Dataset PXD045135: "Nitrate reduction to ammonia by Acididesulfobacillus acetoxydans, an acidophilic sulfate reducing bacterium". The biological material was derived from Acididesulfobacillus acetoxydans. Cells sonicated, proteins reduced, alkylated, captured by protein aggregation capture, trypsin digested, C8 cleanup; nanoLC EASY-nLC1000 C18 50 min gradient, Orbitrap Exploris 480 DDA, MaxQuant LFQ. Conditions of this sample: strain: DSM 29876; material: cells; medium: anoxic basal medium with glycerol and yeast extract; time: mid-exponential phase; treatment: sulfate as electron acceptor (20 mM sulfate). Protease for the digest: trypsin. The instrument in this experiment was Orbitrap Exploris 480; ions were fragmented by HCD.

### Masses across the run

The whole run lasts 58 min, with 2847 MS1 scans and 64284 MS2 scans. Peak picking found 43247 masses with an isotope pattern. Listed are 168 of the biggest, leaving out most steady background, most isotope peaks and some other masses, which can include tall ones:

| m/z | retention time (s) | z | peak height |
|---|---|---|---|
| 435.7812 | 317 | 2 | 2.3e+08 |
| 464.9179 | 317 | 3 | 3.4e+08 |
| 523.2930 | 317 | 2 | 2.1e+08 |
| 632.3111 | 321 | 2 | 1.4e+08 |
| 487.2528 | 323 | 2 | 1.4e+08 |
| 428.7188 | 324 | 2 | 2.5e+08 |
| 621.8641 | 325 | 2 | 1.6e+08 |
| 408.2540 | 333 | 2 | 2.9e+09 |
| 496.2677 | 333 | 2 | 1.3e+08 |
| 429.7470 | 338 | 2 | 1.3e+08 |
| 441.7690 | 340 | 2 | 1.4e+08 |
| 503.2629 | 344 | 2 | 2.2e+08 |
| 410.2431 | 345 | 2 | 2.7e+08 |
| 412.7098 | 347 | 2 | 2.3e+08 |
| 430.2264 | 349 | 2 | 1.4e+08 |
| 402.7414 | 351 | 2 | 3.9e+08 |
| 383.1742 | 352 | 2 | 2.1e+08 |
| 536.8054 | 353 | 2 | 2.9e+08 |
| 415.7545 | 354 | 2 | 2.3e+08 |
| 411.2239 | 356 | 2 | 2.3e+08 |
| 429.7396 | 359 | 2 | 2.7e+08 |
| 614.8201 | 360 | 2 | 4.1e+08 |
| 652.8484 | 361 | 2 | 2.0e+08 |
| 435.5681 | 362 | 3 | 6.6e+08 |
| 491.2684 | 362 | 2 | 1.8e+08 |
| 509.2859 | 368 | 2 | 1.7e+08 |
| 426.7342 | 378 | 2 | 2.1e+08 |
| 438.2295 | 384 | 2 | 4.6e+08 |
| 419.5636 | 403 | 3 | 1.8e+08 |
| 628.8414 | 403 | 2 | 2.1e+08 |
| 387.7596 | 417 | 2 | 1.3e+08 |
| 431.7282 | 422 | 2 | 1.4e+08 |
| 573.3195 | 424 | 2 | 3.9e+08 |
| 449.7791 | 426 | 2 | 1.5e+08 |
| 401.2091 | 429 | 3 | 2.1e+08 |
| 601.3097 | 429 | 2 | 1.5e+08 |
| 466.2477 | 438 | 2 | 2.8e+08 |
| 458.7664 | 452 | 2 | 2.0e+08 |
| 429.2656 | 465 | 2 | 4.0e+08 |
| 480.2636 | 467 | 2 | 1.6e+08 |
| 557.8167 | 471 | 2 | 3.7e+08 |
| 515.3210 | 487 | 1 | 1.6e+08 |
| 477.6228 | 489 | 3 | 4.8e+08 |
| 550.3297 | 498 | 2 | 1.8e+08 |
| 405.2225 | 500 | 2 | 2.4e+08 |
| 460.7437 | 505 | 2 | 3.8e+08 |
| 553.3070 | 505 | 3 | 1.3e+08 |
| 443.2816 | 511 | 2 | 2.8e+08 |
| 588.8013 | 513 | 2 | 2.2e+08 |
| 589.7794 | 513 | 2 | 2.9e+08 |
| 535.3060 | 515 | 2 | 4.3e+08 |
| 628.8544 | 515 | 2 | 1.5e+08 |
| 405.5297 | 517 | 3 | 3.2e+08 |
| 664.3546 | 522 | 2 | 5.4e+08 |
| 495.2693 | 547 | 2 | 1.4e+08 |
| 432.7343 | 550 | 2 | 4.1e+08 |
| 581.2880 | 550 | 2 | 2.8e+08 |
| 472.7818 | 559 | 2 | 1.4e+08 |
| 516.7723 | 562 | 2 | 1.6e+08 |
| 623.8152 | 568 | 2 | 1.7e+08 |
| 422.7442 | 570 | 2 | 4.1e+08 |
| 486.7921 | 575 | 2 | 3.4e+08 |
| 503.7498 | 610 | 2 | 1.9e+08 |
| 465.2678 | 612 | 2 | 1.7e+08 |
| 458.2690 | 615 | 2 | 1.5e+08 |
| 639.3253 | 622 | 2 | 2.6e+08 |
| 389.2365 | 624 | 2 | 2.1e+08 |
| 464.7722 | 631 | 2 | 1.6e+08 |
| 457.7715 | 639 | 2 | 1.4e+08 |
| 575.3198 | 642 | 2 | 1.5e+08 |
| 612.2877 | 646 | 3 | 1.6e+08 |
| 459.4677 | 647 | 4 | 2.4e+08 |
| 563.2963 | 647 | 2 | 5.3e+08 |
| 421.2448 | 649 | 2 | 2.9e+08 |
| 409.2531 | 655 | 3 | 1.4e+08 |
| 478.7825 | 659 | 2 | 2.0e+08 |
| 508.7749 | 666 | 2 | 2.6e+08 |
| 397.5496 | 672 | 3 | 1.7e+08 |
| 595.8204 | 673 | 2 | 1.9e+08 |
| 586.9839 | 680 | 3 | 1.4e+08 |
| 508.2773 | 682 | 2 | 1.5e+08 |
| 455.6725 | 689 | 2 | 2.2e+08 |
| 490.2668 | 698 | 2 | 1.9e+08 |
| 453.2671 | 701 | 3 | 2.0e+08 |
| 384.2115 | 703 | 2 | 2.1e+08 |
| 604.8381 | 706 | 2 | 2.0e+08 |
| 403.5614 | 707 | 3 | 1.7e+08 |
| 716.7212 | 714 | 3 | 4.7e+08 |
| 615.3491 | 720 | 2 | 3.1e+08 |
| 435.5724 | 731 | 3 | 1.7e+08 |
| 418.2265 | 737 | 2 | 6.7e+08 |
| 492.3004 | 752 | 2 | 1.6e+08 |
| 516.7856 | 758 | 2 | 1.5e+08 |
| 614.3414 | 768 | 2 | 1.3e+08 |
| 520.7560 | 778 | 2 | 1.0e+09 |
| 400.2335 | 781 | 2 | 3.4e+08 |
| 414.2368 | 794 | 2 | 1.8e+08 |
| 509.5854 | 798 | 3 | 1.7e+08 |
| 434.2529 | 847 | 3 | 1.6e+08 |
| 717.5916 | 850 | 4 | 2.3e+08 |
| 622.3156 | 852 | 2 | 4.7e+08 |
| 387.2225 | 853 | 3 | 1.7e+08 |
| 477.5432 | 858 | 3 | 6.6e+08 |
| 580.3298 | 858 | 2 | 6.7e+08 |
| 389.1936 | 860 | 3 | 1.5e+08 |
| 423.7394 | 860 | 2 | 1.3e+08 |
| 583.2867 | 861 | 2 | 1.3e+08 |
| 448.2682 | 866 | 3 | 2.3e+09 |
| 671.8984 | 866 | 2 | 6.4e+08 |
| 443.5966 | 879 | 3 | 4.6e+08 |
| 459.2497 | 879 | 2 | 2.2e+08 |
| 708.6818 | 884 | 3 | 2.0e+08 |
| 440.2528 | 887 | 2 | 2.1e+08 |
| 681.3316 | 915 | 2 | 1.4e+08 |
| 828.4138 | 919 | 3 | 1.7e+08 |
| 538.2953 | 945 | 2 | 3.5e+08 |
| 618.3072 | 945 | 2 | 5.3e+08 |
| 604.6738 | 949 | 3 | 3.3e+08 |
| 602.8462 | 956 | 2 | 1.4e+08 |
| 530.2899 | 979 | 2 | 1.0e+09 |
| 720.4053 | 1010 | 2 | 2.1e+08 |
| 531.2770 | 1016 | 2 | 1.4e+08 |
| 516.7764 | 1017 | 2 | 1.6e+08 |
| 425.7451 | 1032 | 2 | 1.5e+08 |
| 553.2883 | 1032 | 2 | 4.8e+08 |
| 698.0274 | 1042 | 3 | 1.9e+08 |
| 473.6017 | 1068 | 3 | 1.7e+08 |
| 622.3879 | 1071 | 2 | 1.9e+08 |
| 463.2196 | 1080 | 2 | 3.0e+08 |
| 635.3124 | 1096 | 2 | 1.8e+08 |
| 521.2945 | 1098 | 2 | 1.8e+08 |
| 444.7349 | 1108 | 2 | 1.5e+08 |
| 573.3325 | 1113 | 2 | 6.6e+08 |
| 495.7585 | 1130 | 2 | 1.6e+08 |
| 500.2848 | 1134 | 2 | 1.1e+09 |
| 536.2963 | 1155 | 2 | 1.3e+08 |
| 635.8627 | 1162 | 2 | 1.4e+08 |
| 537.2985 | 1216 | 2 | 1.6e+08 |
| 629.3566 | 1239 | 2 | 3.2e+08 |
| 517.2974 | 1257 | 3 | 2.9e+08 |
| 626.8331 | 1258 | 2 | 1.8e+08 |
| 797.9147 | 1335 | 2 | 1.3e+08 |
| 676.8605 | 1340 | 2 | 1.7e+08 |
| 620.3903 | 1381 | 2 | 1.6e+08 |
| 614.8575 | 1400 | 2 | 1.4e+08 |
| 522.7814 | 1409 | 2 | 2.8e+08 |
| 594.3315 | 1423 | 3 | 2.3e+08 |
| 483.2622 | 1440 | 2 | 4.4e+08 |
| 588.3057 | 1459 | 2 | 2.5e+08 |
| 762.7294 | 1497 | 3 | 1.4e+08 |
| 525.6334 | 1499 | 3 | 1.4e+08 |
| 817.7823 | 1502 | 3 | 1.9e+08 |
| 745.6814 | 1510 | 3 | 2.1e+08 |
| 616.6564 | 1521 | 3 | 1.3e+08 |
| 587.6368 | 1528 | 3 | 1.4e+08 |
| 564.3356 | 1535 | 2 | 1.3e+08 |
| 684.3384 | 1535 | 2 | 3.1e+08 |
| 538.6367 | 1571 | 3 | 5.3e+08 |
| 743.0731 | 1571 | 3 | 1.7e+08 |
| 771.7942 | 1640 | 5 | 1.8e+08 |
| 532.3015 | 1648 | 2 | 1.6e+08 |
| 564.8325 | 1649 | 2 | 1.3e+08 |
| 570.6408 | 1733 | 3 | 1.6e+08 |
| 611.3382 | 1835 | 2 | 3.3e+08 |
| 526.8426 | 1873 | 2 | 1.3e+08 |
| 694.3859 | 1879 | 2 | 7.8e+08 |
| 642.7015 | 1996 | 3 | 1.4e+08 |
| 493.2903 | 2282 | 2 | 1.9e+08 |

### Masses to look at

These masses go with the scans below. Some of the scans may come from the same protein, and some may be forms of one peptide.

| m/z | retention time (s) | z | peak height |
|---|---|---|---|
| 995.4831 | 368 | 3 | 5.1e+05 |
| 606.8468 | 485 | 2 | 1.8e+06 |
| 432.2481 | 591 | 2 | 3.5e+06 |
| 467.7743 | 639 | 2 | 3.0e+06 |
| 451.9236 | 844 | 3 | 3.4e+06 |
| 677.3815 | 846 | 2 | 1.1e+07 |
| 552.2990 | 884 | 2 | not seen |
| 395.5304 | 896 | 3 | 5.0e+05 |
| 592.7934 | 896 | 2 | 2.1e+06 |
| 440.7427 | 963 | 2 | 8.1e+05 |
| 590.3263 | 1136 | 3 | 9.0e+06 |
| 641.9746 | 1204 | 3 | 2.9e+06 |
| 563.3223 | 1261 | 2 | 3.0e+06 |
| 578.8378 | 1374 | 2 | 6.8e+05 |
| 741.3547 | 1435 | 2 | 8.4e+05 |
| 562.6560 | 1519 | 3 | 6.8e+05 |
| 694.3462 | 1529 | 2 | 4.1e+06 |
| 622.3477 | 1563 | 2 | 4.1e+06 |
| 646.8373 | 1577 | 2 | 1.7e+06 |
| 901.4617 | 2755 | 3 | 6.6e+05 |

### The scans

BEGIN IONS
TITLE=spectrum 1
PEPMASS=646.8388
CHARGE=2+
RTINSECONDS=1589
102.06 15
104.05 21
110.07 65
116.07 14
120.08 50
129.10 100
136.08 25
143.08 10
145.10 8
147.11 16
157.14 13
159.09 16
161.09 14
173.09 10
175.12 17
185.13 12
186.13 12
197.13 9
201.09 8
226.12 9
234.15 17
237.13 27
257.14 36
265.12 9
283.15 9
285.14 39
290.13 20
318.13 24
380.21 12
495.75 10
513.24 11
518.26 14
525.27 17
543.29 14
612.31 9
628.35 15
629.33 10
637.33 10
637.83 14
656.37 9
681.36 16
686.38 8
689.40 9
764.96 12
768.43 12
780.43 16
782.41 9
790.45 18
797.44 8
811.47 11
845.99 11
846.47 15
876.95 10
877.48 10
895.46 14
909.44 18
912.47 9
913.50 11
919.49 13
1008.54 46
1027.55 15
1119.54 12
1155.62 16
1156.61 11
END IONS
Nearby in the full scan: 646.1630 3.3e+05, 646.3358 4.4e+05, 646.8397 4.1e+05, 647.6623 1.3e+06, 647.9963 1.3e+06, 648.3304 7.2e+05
Proposed sequence: HFLDVGVGSFSK, confident, 99%
Protein: Phosphoprotein phosphatase (DEACI_0541, A0A8S0XV07)
Explained peaks:
H immonium: 110.07
F immonium: 120.08
y1-H2O: 129.10
y1: 147.11
y2: 234.15
a2: 257.14
b2: 285.14
b3-H2O: 380.21
b4: 513.24
y5: 525.27
b5: 612.31
prec-H2O 2+: 637.83
y7: 681.36
y8: 780.43
y9: 895.46
b9: 912.47
y10: 1008.54
y11: 1155.62

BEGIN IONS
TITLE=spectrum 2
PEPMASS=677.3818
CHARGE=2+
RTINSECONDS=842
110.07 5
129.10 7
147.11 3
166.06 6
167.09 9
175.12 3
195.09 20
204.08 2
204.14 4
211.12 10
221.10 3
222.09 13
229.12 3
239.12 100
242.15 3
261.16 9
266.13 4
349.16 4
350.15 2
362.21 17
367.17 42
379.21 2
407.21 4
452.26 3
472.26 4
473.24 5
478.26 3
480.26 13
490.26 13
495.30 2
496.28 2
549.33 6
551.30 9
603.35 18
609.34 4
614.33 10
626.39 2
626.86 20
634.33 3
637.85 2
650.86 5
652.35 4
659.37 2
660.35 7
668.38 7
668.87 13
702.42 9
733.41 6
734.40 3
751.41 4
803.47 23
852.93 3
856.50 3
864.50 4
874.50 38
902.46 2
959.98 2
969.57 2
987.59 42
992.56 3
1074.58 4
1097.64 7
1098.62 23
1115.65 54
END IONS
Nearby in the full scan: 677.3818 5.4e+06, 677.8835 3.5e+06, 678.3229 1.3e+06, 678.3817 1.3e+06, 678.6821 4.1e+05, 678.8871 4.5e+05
Proposed sequence: THQLATVLQTGGK, confident, 99%
Protein: Twitching mobility protein (DEACI_1537, A0A8S0WP09)
Explained peaks:
H immonium: 110.07
y1-H2O: 129.10
y1: 147.11
y2: 204.14
a2: 211.12
b2-H2O: 221.10
b2: 239.12
internal QL: 242.15
y3: 261.16
internal HQ: 266.13
b3-H2O: 349.16
b3-NH3: 350.15
y4: 362.21
b3: 367.17
a4: 452.26
y5-H2O: 472.26
y5-NH3: 473.24
b4: 480.26
y5: 490.26
y11-H2O 2+: 549.33
b5: 551.30
y6: 603.35
y12 2+: 626.86
b6-H2O: 634.33
b6: 652.35
prec-H2O 2+: 668.38
prec-NH3 2+: 668.87
y7: 702.42
b7-H2O: 733.41
b7: 751.41
y8: 803.47
y9-H2O: 856.50
b8: 864.50
y9: 874.50
y10-H2O: 969.57
y10: 987.59
b9: 992.56
y11-H2O: 1097.64
y11-NH3: 1098.62
y11: 1115.65

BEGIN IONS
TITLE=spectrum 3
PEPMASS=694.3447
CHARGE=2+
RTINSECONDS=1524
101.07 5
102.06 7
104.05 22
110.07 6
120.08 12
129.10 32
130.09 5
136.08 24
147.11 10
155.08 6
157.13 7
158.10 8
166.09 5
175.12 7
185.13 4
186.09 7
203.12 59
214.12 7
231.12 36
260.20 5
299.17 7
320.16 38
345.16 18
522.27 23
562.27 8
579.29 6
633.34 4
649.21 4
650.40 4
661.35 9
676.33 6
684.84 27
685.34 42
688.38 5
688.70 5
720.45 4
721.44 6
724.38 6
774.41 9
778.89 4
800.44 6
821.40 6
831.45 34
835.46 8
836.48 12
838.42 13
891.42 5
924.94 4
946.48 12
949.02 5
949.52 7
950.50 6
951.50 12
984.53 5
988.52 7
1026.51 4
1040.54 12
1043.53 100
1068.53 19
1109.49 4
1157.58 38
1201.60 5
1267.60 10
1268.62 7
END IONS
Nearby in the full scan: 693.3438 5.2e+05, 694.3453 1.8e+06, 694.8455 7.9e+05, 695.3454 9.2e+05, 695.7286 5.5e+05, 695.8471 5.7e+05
Proposed sequence: MVNPDGLRNAPGF, confident, 99%
Protein: Twitching mobility protein (DEACI_1537, A0A8S0WP09)
Explained peaks:
M immonium: 104.05
F immonium: 120.08
internal PG: 155.08
y1: 166.09
internal NA: 186.09
a2: 203.12
internal VN: 214.12
b2: 231.12
y3: 320.16
b3: 345.16
y10 2+: 522.27
y11 2+: 579.29
y6: 661.35
prec-H2O 2+: 685.34
y8: 831.45
y9: 946.48
y10-NH3: 1026.51
a10: 1040.54
y10: 1043.53
b10: 1068.53
y11: 1157.58

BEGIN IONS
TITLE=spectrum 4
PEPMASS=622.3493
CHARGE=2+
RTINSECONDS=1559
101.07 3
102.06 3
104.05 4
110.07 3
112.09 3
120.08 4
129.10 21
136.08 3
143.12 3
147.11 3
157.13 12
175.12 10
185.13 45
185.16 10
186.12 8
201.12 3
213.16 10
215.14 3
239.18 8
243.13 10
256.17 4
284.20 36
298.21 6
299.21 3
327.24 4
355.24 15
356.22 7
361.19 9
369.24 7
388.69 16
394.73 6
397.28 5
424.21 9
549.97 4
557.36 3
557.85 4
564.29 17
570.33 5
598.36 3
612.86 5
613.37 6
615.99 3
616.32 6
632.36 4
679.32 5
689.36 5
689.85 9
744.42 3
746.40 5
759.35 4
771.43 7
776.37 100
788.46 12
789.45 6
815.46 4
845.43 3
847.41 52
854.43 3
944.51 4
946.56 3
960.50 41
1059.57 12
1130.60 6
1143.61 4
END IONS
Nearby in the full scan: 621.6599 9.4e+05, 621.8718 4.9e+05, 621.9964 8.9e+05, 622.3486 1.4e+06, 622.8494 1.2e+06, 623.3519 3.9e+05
Proposed sequence: IAVLAPDNAFGR, confident, 99%
Protein: Branched-chain amino acid ABC transporter, branched chain amino acid-binding protein (DEACI_0032, A0A8S0X2Q5)
Explained peaks:
R-NH3 immonium: 112.09
F immonium: 120.08
a2: 157.13
y1: 175.12
b2: 185.13
internal VL: 213.16
b3: 284.20
internal AVLA: 355.24
y7 2+: 388.69
b4: 397.28
y8 2+: 424.21
y5: 564.29
y6: 679.32
y7-NH3: 759.35
y7: 776.37
y8: 847.41
y9: 960.50
y10: 1059.57
y11: 1130.60
Probable second peptide in the scan: GKIEAVGGKVEVG, charge 2, m/z 621.86; its peaks: b2 186.12, b3 299.21, b6 598.36, y9 815.46, y10 944.51

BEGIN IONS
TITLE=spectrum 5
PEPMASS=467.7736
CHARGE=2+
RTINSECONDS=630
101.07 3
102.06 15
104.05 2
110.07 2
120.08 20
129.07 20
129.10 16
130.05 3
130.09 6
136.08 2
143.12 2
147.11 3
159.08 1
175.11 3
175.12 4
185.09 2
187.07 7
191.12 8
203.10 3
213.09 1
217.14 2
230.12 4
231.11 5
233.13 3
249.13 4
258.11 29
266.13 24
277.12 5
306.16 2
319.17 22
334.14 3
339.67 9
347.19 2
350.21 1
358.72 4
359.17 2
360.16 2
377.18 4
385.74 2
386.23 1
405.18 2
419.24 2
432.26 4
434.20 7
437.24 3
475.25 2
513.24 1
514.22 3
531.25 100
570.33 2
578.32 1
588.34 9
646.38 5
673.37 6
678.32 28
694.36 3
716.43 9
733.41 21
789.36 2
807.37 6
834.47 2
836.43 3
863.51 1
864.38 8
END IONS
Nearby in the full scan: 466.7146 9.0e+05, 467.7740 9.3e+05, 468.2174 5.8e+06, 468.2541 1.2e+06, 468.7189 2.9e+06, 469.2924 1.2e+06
Proposed sequence: AFKLQAEK, probable, 90%
Protein: Branched-chain amino acid ABC transporter, branched chain amino acid-binding protein (DEACI_0032, A0A8S0X2Q5)
Explained peaks:
Q immonium: 101.07
E immonium: 102.06
F immonium: 120.08
y1-H2O: 129.10
y1-NH3: 130.09
y1: 147.11
a2: 191.12
y3: 347.19
y6-NH3 2+: 350.21
y6 2+: 358.72
y7 2+: 432.26
y4: 475.25
y5-H2O: 570.33
y5: 588.34
y6: 716.43
y7: 863.51
Probable second peptide in the scan: AGEFPDGSR, charge 2, m/z 468.22; its peaks: b2 129.07, y1 175.12, b3 258.11, y3 319.17, b4 405.18, y4 434.20, y5 531.25, y6 678.32, y7 807.37, y8 864.38

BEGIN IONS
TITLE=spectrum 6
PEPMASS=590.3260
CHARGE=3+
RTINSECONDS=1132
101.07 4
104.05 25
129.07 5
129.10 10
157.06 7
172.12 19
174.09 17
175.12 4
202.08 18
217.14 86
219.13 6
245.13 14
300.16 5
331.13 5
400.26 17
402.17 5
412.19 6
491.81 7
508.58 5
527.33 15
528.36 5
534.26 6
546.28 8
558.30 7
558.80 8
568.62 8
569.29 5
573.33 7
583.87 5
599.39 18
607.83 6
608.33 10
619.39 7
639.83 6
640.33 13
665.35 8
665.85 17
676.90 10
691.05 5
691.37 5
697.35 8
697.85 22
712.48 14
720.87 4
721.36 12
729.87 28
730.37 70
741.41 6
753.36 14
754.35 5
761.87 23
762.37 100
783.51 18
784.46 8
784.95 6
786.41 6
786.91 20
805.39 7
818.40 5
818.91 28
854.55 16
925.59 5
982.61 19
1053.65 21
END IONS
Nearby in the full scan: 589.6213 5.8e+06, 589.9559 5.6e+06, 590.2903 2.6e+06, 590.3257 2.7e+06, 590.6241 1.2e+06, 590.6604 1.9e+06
Proposed sequence: NSSQDAIAGAAAIAKPGVK, confident, 99%
Protein: Branched-chain amino acid ABC transporter, branched chain amino acid-binding protein (DEACI_0032, A0A8S0X2Q5)
Explained peaks:
Q immonium: 101.07
y1-H2O: 129.10
a2: 174.09
b2: 202.08
internal DAI: 300.16
internal SQD: 331.13
y4: 400.26
internal SQDA: 402.17
y11 2+: 491.81
y12 2+: 527.33
y5: 528.36
y13 2+: 583.87
y6: 599.39
y14 2+: 619.39
y15 2+: 676.90
y7: 712.48
y8: 783.51
y9: 854.55
y10: 925.59
y11: 982.61
y12: 1053.65

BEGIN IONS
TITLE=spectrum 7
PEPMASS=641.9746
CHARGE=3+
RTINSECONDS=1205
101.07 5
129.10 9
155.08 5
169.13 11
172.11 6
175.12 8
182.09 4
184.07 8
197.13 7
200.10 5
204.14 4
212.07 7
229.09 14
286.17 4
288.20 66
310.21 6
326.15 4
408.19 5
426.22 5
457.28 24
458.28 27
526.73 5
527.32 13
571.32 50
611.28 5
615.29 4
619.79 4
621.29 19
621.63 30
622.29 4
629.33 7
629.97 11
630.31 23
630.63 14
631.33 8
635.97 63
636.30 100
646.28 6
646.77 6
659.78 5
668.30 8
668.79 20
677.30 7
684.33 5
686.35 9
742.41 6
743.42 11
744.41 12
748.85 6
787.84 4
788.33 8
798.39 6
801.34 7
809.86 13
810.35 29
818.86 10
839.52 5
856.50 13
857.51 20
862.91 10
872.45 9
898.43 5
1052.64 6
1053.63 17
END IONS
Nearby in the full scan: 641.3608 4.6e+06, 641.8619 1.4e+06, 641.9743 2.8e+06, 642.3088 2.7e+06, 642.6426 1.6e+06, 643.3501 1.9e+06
Proposed sequence: no peptide assigned

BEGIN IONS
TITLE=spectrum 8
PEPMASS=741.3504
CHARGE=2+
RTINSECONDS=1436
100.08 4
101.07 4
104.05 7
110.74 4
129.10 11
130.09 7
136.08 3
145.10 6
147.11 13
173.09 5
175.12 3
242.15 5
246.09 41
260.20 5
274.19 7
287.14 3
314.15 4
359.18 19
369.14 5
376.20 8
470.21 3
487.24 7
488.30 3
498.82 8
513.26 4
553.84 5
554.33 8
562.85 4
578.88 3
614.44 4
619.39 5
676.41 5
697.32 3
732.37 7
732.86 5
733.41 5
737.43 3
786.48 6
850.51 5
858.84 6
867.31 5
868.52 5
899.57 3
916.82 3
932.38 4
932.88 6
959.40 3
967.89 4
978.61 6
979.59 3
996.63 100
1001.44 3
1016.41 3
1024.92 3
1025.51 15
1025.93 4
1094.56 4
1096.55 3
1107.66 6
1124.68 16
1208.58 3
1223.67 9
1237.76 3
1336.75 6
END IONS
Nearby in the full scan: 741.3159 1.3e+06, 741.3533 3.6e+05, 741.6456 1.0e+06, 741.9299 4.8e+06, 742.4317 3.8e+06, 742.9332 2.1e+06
Proposed sequence: QEQAPQSLDFYR, probable, 90%
Protein: DNA helicase-like protein (DEACI_0032, A0A8S0WR66)
Explained peaks:
a1: 101.07
Y immonium: 136.08
y1: 175.12
b3-NH3: 369.14
y8 2+: 513.26
prec-NH3 2+: 732.86
y8: 1025.51
y9: 1096.55
Probable second peptide in the scan: MNIQPLGDRVVIK, charge 2, m/z 741.93; its peaks: y1 147.11, b2 246.09, y2 260.20, b3 359.18, b4 487.24, y5 614.44, y7 786.48, y8 899.57, y9 996.63, y10 1124.68, y11 1237.76, b12 1336.75

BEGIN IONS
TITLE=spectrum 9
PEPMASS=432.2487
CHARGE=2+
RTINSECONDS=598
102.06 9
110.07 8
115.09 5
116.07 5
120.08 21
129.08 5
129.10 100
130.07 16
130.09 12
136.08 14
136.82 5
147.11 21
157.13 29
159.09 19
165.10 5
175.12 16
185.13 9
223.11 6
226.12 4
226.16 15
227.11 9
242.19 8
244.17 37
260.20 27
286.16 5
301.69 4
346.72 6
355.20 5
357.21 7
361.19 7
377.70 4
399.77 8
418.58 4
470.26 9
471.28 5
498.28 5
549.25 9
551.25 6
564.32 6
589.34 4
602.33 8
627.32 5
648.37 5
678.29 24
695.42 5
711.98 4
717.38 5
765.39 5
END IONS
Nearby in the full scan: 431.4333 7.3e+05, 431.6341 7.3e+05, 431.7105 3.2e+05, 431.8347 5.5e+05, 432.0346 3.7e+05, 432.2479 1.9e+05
Proposed sequence: KSATESLK, possible, 60%
Protein: 5-methylthioadenosine/S-adenosylhomocysteine deaminase (DEACI_0277, A0A8S0Y4I4), if the peptide is right
Explained peaks:
E immonium: 102.06
y1-H2O: 129.10
y1-NH3: 130.09
y1: 147.11
y2-H2O: 242.19
y2: 260.20
y6: 648.37
b7: 717.38

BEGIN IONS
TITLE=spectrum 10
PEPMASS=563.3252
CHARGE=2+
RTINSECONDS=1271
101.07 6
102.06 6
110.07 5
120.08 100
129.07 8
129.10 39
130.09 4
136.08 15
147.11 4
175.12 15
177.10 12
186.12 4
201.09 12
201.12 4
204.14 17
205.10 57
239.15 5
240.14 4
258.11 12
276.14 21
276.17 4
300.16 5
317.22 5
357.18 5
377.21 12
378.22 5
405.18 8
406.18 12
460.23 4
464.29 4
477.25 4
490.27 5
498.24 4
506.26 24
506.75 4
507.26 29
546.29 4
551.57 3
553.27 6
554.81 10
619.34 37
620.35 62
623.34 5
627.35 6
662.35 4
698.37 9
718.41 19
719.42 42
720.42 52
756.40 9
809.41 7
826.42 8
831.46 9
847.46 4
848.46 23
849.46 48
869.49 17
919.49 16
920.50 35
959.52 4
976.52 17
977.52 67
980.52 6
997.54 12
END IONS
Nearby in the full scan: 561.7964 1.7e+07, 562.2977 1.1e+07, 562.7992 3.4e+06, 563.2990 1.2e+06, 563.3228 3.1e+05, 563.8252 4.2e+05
Proposed sequence: KQLEYFLGK, confident, 99%
Protein: PRC-barrel domain protein (DEACI_1394, A0A8S0XBC6)
Explained peaks:
Q immonium: 101.07
E immonium: 102.06
F immonium: 120.08
y1-H2O: 129.10
y1-NH3: 130.09
Y immonium: 136.08
y1: 147.11
y2-H2O: 186.12
y2: 204.14
b2-H2O: 239.15
b2-NH3: 240.14
y3: 317.22
y4: 464.29
b8 2+: 490.27
internal LEYF: 553.27
prec-NH3 2+: 554.81
y5: 627.35
b5: 662.35
y6: 756.40
b6: 809.41
y7: 869.49
y8-NH3: 980.52
y8: 997.54
Probable second peptide in the scan: FGAEVLETTR, charge 2, m/z 561.80; its peaks: y1 175.12, b2 205.10, b3 276.14, y2 276.17, y3 377.21, b4 405.18, y4 506.26, y5 619.34, y6 718.41, y7 847.46

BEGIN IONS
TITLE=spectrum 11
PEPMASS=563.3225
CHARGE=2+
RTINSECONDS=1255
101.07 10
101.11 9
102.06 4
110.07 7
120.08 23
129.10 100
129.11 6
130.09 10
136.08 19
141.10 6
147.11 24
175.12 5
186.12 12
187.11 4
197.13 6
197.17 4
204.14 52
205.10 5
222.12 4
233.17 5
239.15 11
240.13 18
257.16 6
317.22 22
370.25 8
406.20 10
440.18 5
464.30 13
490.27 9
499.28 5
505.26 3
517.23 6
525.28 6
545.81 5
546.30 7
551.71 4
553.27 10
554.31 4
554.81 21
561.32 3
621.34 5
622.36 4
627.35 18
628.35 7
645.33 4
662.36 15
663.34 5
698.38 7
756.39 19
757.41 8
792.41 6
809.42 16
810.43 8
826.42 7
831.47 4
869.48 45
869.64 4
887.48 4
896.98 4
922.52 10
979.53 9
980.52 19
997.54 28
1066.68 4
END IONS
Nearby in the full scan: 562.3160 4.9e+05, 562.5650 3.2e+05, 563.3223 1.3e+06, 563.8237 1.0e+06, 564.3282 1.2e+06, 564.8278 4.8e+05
Same precursor as scan 10 and at about the same time. Shared peaks include scan 10's y1, y2, y3, y4, y5, y6, y7 and y8.
Proposed sequence: KQLEYFLGK, confident, 99%
Protein: PRC-barrel domain protein (DEACI_1394, A0A8S0XBC6)
Explained peaks:
Q immonium: 101.07
a1: 101.11
E immonium: 102.06
F immonium: 120.08
y1-H2O: 129.10
y1-NH3: 130.09
Y immonium: 136.08
y1: 147.11
y2-H2O: 186.12
y2-NH3: 187.11
y2: 204.14
b2-H2O: 239.15
b2-NH3: 240.13
b2: 257.16
y3: 317.22
b3: 370.25
internal LEY: 406.20
internal EYF: 440.18
y4: 464.30
b8 2+: 490.27
b4: 499.28
prec-H2O 2+: 554.31
prec-NH3 2+: 554.81
y5: 627.35
b5-NH3: 645.33
b5: 662.36
y6: 756.39
b6-NH3: 792.41
b6: 809.42
y7: 869.48
b7: 922.52
b8: 979.53
y8-NH3: 980.52
y8: 997.54

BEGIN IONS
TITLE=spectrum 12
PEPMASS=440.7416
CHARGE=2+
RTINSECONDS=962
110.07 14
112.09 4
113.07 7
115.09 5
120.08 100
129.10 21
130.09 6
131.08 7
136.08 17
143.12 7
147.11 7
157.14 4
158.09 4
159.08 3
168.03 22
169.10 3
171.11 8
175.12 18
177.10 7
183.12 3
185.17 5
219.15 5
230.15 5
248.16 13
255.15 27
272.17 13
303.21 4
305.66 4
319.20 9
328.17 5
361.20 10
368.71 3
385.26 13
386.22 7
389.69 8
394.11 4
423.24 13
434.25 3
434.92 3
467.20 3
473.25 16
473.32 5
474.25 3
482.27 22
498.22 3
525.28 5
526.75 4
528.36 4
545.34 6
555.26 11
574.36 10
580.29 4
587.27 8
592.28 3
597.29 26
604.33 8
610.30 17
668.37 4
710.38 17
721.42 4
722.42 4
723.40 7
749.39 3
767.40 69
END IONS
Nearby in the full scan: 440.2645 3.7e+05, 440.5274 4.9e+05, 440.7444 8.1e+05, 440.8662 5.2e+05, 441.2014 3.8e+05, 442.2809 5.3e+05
Proposed sequence: LGIDYATK, probable, 90%
Protein: Branched-chain amino acid ABC transporter, branched chain amino acid-binding protein (DEACI_0032, A0A8S0X2Q5)
Explained peaks:
y1-H2O: 129.10
y1-NH3: 130.09
Y immonium: 136.08
a2: 143.12
y1: 147.11
b2: 171.11
y2-H2O: 230.15
y2: 248.16
y3: 319.20
y4: 482.27
y5: 597.29
y6: 710.38
y7-H2O: 749.39
y7: 767.40

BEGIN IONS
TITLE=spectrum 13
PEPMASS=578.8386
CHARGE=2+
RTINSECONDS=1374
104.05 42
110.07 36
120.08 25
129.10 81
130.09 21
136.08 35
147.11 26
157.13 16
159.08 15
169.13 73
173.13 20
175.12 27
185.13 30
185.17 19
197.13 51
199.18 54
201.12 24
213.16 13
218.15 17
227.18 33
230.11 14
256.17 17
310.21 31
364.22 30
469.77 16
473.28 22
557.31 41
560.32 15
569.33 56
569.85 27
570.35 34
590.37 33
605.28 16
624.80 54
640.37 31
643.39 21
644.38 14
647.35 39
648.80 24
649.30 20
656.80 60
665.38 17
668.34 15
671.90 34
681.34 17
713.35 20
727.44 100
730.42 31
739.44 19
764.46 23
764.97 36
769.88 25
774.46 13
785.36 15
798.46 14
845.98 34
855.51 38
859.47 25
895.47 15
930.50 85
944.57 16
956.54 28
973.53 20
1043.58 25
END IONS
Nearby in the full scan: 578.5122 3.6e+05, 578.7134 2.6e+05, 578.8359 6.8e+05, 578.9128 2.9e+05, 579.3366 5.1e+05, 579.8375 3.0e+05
Proposed sequence: LSTGAPDIAALK, confident, 99%
Protein: Branched-chain amino acid ABC transporter, branched chain amino acid-binding protein (DEACI_0032, A0A8S0X2Q5)
Explained peaks:
y1-H2O: 129.10
y1-NH3: 130.09
y1: 147.11
a2: 173.13
b2: 201.12
y7 2+: 364.22
y10-H2O 2+: 469.77
y7: 727.44
y8: 798.46
y9: 855.51
y10: 956.54
y11: 1043.58
Probable second peptide in the scan: ILAESGIGAGLR, charge 2, m/z 578.84; its peaks: y1 175.12, b2 227.18, y5 473.28, y7 643.39, y8 730.42, y9 859.47, y10 930.50

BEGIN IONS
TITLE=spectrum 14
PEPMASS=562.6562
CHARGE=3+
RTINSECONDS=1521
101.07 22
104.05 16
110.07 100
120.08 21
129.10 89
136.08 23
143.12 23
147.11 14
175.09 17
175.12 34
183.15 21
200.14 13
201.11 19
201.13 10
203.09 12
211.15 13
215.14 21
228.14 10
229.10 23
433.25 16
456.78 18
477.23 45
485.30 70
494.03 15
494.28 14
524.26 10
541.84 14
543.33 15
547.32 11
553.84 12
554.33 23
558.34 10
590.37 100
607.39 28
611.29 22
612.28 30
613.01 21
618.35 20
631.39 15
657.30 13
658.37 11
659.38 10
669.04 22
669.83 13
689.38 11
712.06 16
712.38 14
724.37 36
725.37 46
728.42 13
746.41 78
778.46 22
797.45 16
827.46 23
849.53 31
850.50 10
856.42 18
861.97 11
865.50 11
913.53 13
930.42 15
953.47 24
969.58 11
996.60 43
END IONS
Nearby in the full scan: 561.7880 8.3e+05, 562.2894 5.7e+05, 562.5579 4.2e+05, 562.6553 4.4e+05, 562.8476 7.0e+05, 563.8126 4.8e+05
Proposed sequence: KKDVLDQLGAAAETVK, confident, 99%
Protein: DNA helicase-like protein (DEACI_0032, A0A8S0WR66)
Explained peaks:
Q immonium: 101.07
b2 2+: 129.10
y1: 147.11
y10 2+: 494.28
y5: 547.32
y6: 618.35
y7: 689.38
b14-NH3 2+: 712.38
y8: 746.41
b7: 827.46
Probable second peptide in the scan: KFELPLHLK, charge 2, m/z 562.85; its peaks: y5 607.39, y7 849.53, b7 865.50, y8 996.60

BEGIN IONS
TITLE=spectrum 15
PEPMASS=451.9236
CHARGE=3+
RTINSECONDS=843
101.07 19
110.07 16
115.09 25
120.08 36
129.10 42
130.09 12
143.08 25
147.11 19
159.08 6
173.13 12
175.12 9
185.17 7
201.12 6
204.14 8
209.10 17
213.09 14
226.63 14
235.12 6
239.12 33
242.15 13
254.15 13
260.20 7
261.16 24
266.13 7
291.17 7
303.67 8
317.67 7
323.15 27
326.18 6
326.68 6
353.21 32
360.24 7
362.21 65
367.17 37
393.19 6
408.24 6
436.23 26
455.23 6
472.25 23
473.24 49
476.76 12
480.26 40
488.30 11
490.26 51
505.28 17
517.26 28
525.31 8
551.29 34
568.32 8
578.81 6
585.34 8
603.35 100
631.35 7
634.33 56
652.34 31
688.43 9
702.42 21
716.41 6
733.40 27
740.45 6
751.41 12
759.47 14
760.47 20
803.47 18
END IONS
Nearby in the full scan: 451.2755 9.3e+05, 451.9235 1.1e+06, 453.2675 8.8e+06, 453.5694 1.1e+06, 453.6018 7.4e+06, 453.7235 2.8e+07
Same neutral mass as scan 2, in a different charge state and at about the same time. Shared peaks include that scan's y1, y2, y3, y4, y5, y6, y7 and y8.
Proposed sequence: THQLATVLQTGGK, confident, 99%
Protein: Twitching mobility protein (DEACI_1537, A0A8S0WP09)
Explained peaks:
Q immonium: 101.07
H immonium: 110.07
y1-H2O: 129.10
y1-NH3: 130.09
y1: 147.11
internal TG: 159.08
internal TV-CO: 173.13
internal TV: 201.12
y2: 204.14
b2: 239.12
internal QL: 242.15
y3: 261.16
internal HQ: 266.13
b6-H2O 2+: 317.67
b6 2+: 326.68
y4: 362.21
b3: 367.17
y5-H2O: 472.25
y5-NH3: 473.24
b4: 480.26
y5: 490.26
b5: 551.29
y6-H2O: 585.34
y6: 603.35
b6-H2O: 634.33
b6: 652.34
y7: 702.42
b7-H2O: 733.40
b7: 751.41
y8: 803.47
Probable second peptide in the scan: AHNIPDFGPDSKHQIK, charge 4, m/z 451.74; its peaks: b2 209.10, y2 260.20, b3 323.15, b4 436.23, y4 525.31, y6 740.45

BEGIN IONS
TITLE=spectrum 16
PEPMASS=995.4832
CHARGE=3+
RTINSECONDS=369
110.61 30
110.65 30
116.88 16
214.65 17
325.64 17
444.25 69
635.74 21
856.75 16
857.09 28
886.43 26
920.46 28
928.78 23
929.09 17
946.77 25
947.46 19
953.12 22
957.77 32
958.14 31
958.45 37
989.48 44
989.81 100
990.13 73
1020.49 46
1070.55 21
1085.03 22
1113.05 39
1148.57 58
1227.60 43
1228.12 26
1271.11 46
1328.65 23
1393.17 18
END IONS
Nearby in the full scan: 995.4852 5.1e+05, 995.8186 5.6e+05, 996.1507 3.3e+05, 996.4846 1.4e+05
Proposed sequence: ISESNSAAGKAEGSGRPAEDGESAGPKPAEK, possible, 60%
Protein: PRC-barrel domain protein (DEACI_1394, A0A8S0XBC6), if the peptide is right
Explained peaks:
y4: 444.25
y19 2+: 920.46
y29 3+: 928.78
prec-H2O 3+: 989.48
prec-NH3 3+: 989.81
y21 2+: 1020.49
y11: 1070.55
y23 2+: 1113.05
y24 2+: 1148.57
y26 2+: 1227.60
b27 2+: 1271.11

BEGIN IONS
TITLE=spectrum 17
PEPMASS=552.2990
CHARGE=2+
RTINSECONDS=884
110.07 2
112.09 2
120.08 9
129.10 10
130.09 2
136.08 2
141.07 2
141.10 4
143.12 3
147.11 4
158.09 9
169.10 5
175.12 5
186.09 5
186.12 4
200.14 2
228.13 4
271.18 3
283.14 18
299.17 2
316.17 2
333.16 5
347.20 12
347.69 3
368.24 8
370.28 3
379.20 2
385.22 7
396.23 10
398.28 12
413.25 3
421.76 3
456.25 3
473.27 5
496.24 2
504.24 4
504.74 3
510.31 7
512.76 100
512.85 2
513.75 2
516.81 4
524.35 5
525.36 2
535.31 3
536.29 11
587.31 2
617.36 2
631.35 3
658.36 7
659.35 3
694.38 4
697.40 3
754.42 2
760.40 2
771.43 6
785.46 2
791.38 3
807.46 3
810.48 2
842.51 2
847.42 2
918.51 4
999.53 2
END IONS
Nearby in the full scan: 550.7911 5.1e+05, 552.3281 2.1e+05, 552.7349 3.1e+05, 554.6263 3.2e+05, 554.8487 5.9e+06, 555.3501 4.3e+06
Proposed sequence: NAFIANPTQK, confident, 99%
Protein: Penicillin-binding protein 1A (DEACI_2858, A0A8S0Y3L3)
Explained peaks:
F immonium: 120.08
y1-H2O: 129.10
y1-NH3: 130.09
y1: 147.11
a2: 158.09
b2: 186.09
b3: 333.16
y4: 473.27
y5: 587.31
y6: 658.36
y7: 771.43
y8: 918.51

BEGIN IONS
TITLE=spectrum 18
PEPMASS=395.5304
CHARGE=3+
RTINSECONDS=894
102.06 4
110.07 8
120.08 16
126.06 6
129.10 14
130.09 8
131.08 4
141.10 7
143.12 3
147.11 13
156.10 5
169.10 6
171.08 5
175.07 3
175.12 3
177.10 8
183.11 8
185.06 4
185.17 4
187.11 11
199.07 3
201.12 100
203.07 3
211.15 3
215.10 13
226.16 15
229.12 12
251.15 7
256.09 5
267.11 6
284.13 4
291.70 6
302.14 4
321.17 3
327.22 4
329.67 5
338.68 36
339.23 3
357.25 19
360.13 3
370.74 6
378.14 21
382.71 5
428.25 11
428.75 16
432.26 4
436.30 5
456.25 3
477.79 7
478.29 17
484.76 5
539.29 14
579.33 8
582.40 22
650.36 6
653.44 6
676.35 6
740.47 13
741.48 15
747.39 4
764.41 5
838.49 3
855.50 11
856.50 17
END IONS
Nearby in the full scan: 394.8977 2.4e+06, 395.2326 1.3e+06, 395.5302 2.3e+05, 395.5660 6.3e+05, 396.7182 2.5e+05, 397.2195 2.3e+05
Proposed sequence: ESGFNAFERK, probable, 90%
Protein: PRC-barrel domain protein (DEACI_1394, A0A8S0XBC6)
Explained peaks:
a1: 102.06
F immonium: 120.08
y1-H2O: 129.10
y1-NH3: 130.09
y1: 147.11
b2-H2O: 199.07
b3-H2O: 256.09
y6 2+: 382.71
y3: 432.26
y7 2+: 456.25
y8 2+: 484.76
y4: 579.33
y5: 650.36
y6-NH3: 747.39
y6: 764.41
Probable second peptide in the scan: DLVDSAPKPIK, charge 3, m/z 394.90; its peaks: b2 229.12, y3 357.25, y5 582.40, y6 653.44, y7 740.47, y8 855.50

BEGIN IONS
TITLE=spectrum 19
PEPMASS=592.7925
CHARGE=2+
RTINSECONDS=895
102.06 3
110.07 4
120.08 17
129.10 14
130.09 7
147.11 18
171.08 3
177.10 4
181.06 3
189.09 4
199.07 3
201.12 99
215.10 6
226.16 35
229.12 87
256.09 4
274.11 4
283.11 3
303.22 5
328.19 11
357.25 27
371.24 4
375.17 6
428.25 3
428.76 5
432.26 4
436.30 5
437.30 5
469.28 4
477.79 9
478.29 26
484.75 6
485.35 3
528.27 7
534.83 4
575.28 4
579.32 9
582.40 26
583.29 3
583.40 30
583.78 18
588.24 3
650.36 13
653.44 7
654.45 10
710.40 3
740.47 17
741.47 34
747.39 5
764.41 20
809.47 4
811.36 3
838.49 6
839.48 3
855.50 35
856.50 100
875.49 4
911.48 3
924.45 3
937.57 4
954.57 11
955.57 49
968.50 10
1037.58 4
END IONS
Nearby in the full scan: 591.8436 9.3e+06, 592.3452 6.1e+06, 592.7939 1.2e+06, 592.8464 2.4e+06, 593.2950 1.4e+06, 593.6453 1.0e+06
Same neutral mass as scan 18, in a different charge state and at about the same time. The peaks in common include that scan's y1, y3, y4, y5, y6 and y8 2+.
Proposed sequence: ESGFNAFERK, confident, 99%
Protein: PRC-barrel domain protein (DEACI_1394, A0A8S0XBC6)
Explained peaks:
a1: 102.06
F immonium: 120.08
y1-H2O: 129.10
y1-NH3: 130.09
y1: 147.11
a2: 189.09
b2-H2O: 199.07
b3-H2O: 256.09
b3: 274.11
y2: 303.22
y3: 432.26
y8 2+: 484.75
y9 2+: 528.27
y4: 579.32
prec-H2O 2+: 583.78
b6-H2O: 588.24
y5: 650.36
y6-NH3: 747.39
y6: 764.41
y7: 911.48
y8: 968.50
Probable second peptide in the scan: DLVDSAPKPIK, charge 2, m/z 591.84; its peaks: b2 229.12, b3 328.19, y3 357.25, y4 485.35, y5 582.40, y6 653.44, y7 740.47, y8 855.50

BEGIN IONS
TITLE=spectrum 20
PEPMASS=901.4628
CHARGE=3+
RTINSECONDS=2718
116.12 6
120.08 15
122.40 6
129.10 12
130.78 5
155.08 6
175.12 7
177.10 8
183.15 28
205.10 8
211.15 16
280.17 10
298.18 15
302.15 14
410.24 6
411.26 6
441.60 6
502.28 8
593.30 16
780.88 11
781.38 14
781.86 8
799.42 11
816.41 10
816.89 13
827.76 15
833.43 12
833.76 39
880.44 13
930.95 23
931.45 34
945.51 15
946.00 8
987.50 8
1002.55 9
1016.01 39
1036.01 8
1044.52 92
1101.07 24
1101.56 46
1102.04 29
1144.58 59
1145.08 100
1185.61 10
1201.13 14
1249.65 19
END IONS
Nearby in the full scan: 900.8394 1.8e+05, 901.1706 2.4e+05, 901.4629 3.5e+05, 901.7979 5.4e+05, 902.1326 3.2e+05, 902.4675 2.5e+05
Proposed sequence: GFPLSLGGLTQAPYDTLGDYFRGTR, confident, 99%
Protein: Uroporphyrinogen decarboxylase (DEACI_1425, A0A8S0WF84)
Explained peaks:
F immonium: 120.08
y1: 175.12
a2: 177.10
internal PL-CO: 183.15
b2: 205.10
internal PL: 211.15
internal PLS-H2O: 280.17
internal PLS: 298.18
b3: 302.15
b5: 502.28
y10 2+: 593.30
y13 2+: 780.88
y13 2+ 13C: 781.38
y6: 799.42
y14 2+: 816.41
y15 2+: 880.44
y16 2+: 930.95
y16 2+ 13C: 931.45
y17 2+: 987.50
y18 2+: 1016.01
y19-NH3 2+: 1036.01
y19 2+: 1044.52
y20 2+: 1101.07
y21 2+: 1144.58
y21 2+ 13C: 1145.08
y10: 1185.61
y22 2+: 1201.13
y23 2+: 1249.65

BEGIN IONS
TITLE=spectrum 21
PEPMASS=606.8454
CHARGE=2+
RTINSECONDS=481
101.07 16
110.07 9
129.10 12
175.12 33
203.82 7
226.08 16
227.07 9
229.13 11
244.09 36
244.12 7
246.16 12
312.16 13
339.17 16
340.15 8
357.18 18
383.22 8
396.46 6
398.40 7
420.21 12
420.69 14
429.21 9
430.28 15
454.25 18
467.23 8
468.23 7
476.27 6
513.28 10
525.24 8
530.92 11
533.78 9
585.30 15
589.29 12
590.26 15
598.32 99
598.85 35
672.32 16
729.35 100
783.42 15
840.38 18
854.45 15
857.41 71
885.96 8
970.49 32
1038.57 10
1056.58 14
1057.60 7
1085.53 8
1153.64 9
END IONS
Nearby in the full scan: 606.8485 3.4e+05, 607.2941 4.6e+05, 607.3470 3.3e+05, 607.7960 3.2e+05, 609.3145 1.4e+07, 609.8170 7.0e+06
Proposed sequence: RLAANQEAIAR, probable, 90%
Protein: Phosphoprotein phosphatase (DEACI_0541, A0A8S0XV07)
Explained peaks:
Q immonium: 101.07
y1: 175.12
y2-NH3: 229.13
y2: 246.16
y4: 430.28
b7: 783.42
b8: 854.45
b10: 1038.57
y10: 1056.58
Probable second peptide in the scan: QDIQGSMAHAR, charge 2, m/z 607.29; its peaks: b2 244.09, b3 357.18, y3 383.22, y4 454.25, y5 585.30, y6 672.32, y7 729.35, y8 857.41, y9 970.49

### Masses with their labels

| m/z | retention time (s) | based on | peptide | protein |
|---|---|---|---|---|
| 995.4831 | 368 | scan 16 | ISESNSAAGKAEGSGRPAEDGESAGPKPAEK (uncertain) | PRC-barrel domain protein (A0A8S0XBC6), if the peptide is right |
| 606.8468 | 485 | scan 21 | RLAANQEAIAR | Phosphoprotein phosphatase (A0A8S0XV07) |
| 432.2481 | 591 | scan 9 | KSATESLK (uncertain) | 5-methylthioadenosine/S-adenosylhomocysteine deaminase (A0A8S0Y4I4), if the peptide is right |
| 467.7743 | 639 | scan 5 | AFKLQAEK | Branched-chain amino acid ABC transporter, branched chain amino acid-binding protein (A0A8S0X2Q5) |
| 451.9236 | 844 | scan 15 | THQLATVLQTGGK | Twitching mobility protein (A0A8S0WP09) |
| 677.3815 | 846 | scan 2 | THQLATVLQTGGK | Twitching mobility protein (A0A8S0WP09) |
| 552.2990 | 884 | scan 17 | NAFIANPTQK | Penicillin-binding protein 1A (A0A8S0Y3L3) |
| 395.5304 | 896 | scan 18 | ESGFNAFERK | PRC-barrel domain protein (A0A8S0XBC6) |
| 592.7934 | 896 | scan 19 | ESGFNAFERK | PRC-barrel domain protein (A0A8S0XBC6) |
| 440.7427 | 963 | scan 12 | LGIDYATK | Branched-chain amino acid ABC transporter, branched chain amino acid-binding protein (A0A8S0X2Q5) |
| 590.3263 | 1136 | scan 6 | NSSQDAIAGAAAIAKPGVK | Branched-chain amino acid ABC transporter, branched chain amino acid-binding protein (A0A8S0X2Q5) |
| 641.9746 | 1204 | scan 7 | unlabelled | - |
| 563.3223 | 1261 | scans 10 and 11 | KQLEYFLGK | PRC-barrel domain protein (A0A8S0XBC6) |
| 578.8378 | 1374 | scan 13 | LSTGAPDIAALK | Branched-chain amino acid ABC transporter, branched chain amino acid-binding protein (A0A8S0X2Q5) |
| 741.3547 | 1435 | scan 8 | QEQAPQSLDFYR | DNA helicase-like protein (A0A8S0WR66) |
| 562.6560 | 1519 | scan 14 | KKDVLDQLGAAAETVK | DNA helicase-like protein (A0A8S0WR66) |
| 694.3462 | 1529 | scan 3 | MVNPDGLRNAPGF | Twitching mobility protein (A0A8S0WP09) |
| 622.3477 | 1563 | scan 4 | IAVLAPDNAFGR | Branched-chain amino acid ABC transporter, branched chain amino acid-binding protein (A0A8S0X2Q5) |
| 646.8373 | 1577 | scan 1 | HFLDVGVGSFSK | Phosphoprotein phosphatase (A0A8S0XV07) |
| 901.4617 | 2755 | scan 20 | GFPLSLGGLTQAPYDTLGDYFRGTR | Uroporphyrinogen decarboxylase (A0A8S0WF84) |

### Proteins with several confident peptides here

- Scans 1 and 21: 2 peptides of Phosphoprotein phosphatase (DEACI_0541, A0A8S0XV07). These scans cover residues 434-444 and 480-491 of its 696 residues.
- Scans 2, 3 and 15: 2 peptides of Twitching mobility protein (DEACI_1537, A0A8S0WP09). These scans cover residues 300-312 and 340-352 of its 352 residues.
- Scans 4, 5, 6, 12 and 13: 5 peptides of Branched-chain amino acid ABC transporter, branched chain amino acid-binding protein (DEACI_0032, A0A8S0X2Q5). These scans cover residues 69-76, 164-194, 199-206 and 265-276 of its 409 residues.
- Scans 8 and 14: 2 peptides of DNA helicase-like protein (DEACI_0032, A0A8S0WR66). These scans cover residues 750-765 and 1897-1908 of its 1990 residues.
- Scans 10, 11, 18 and 19: 2 peptides of PRC-barrel domain protein (DEACI_1394, A0A8S0XBC6). These scans cover residues 193-210 of its 253 residues. Scan 16 may belong here too.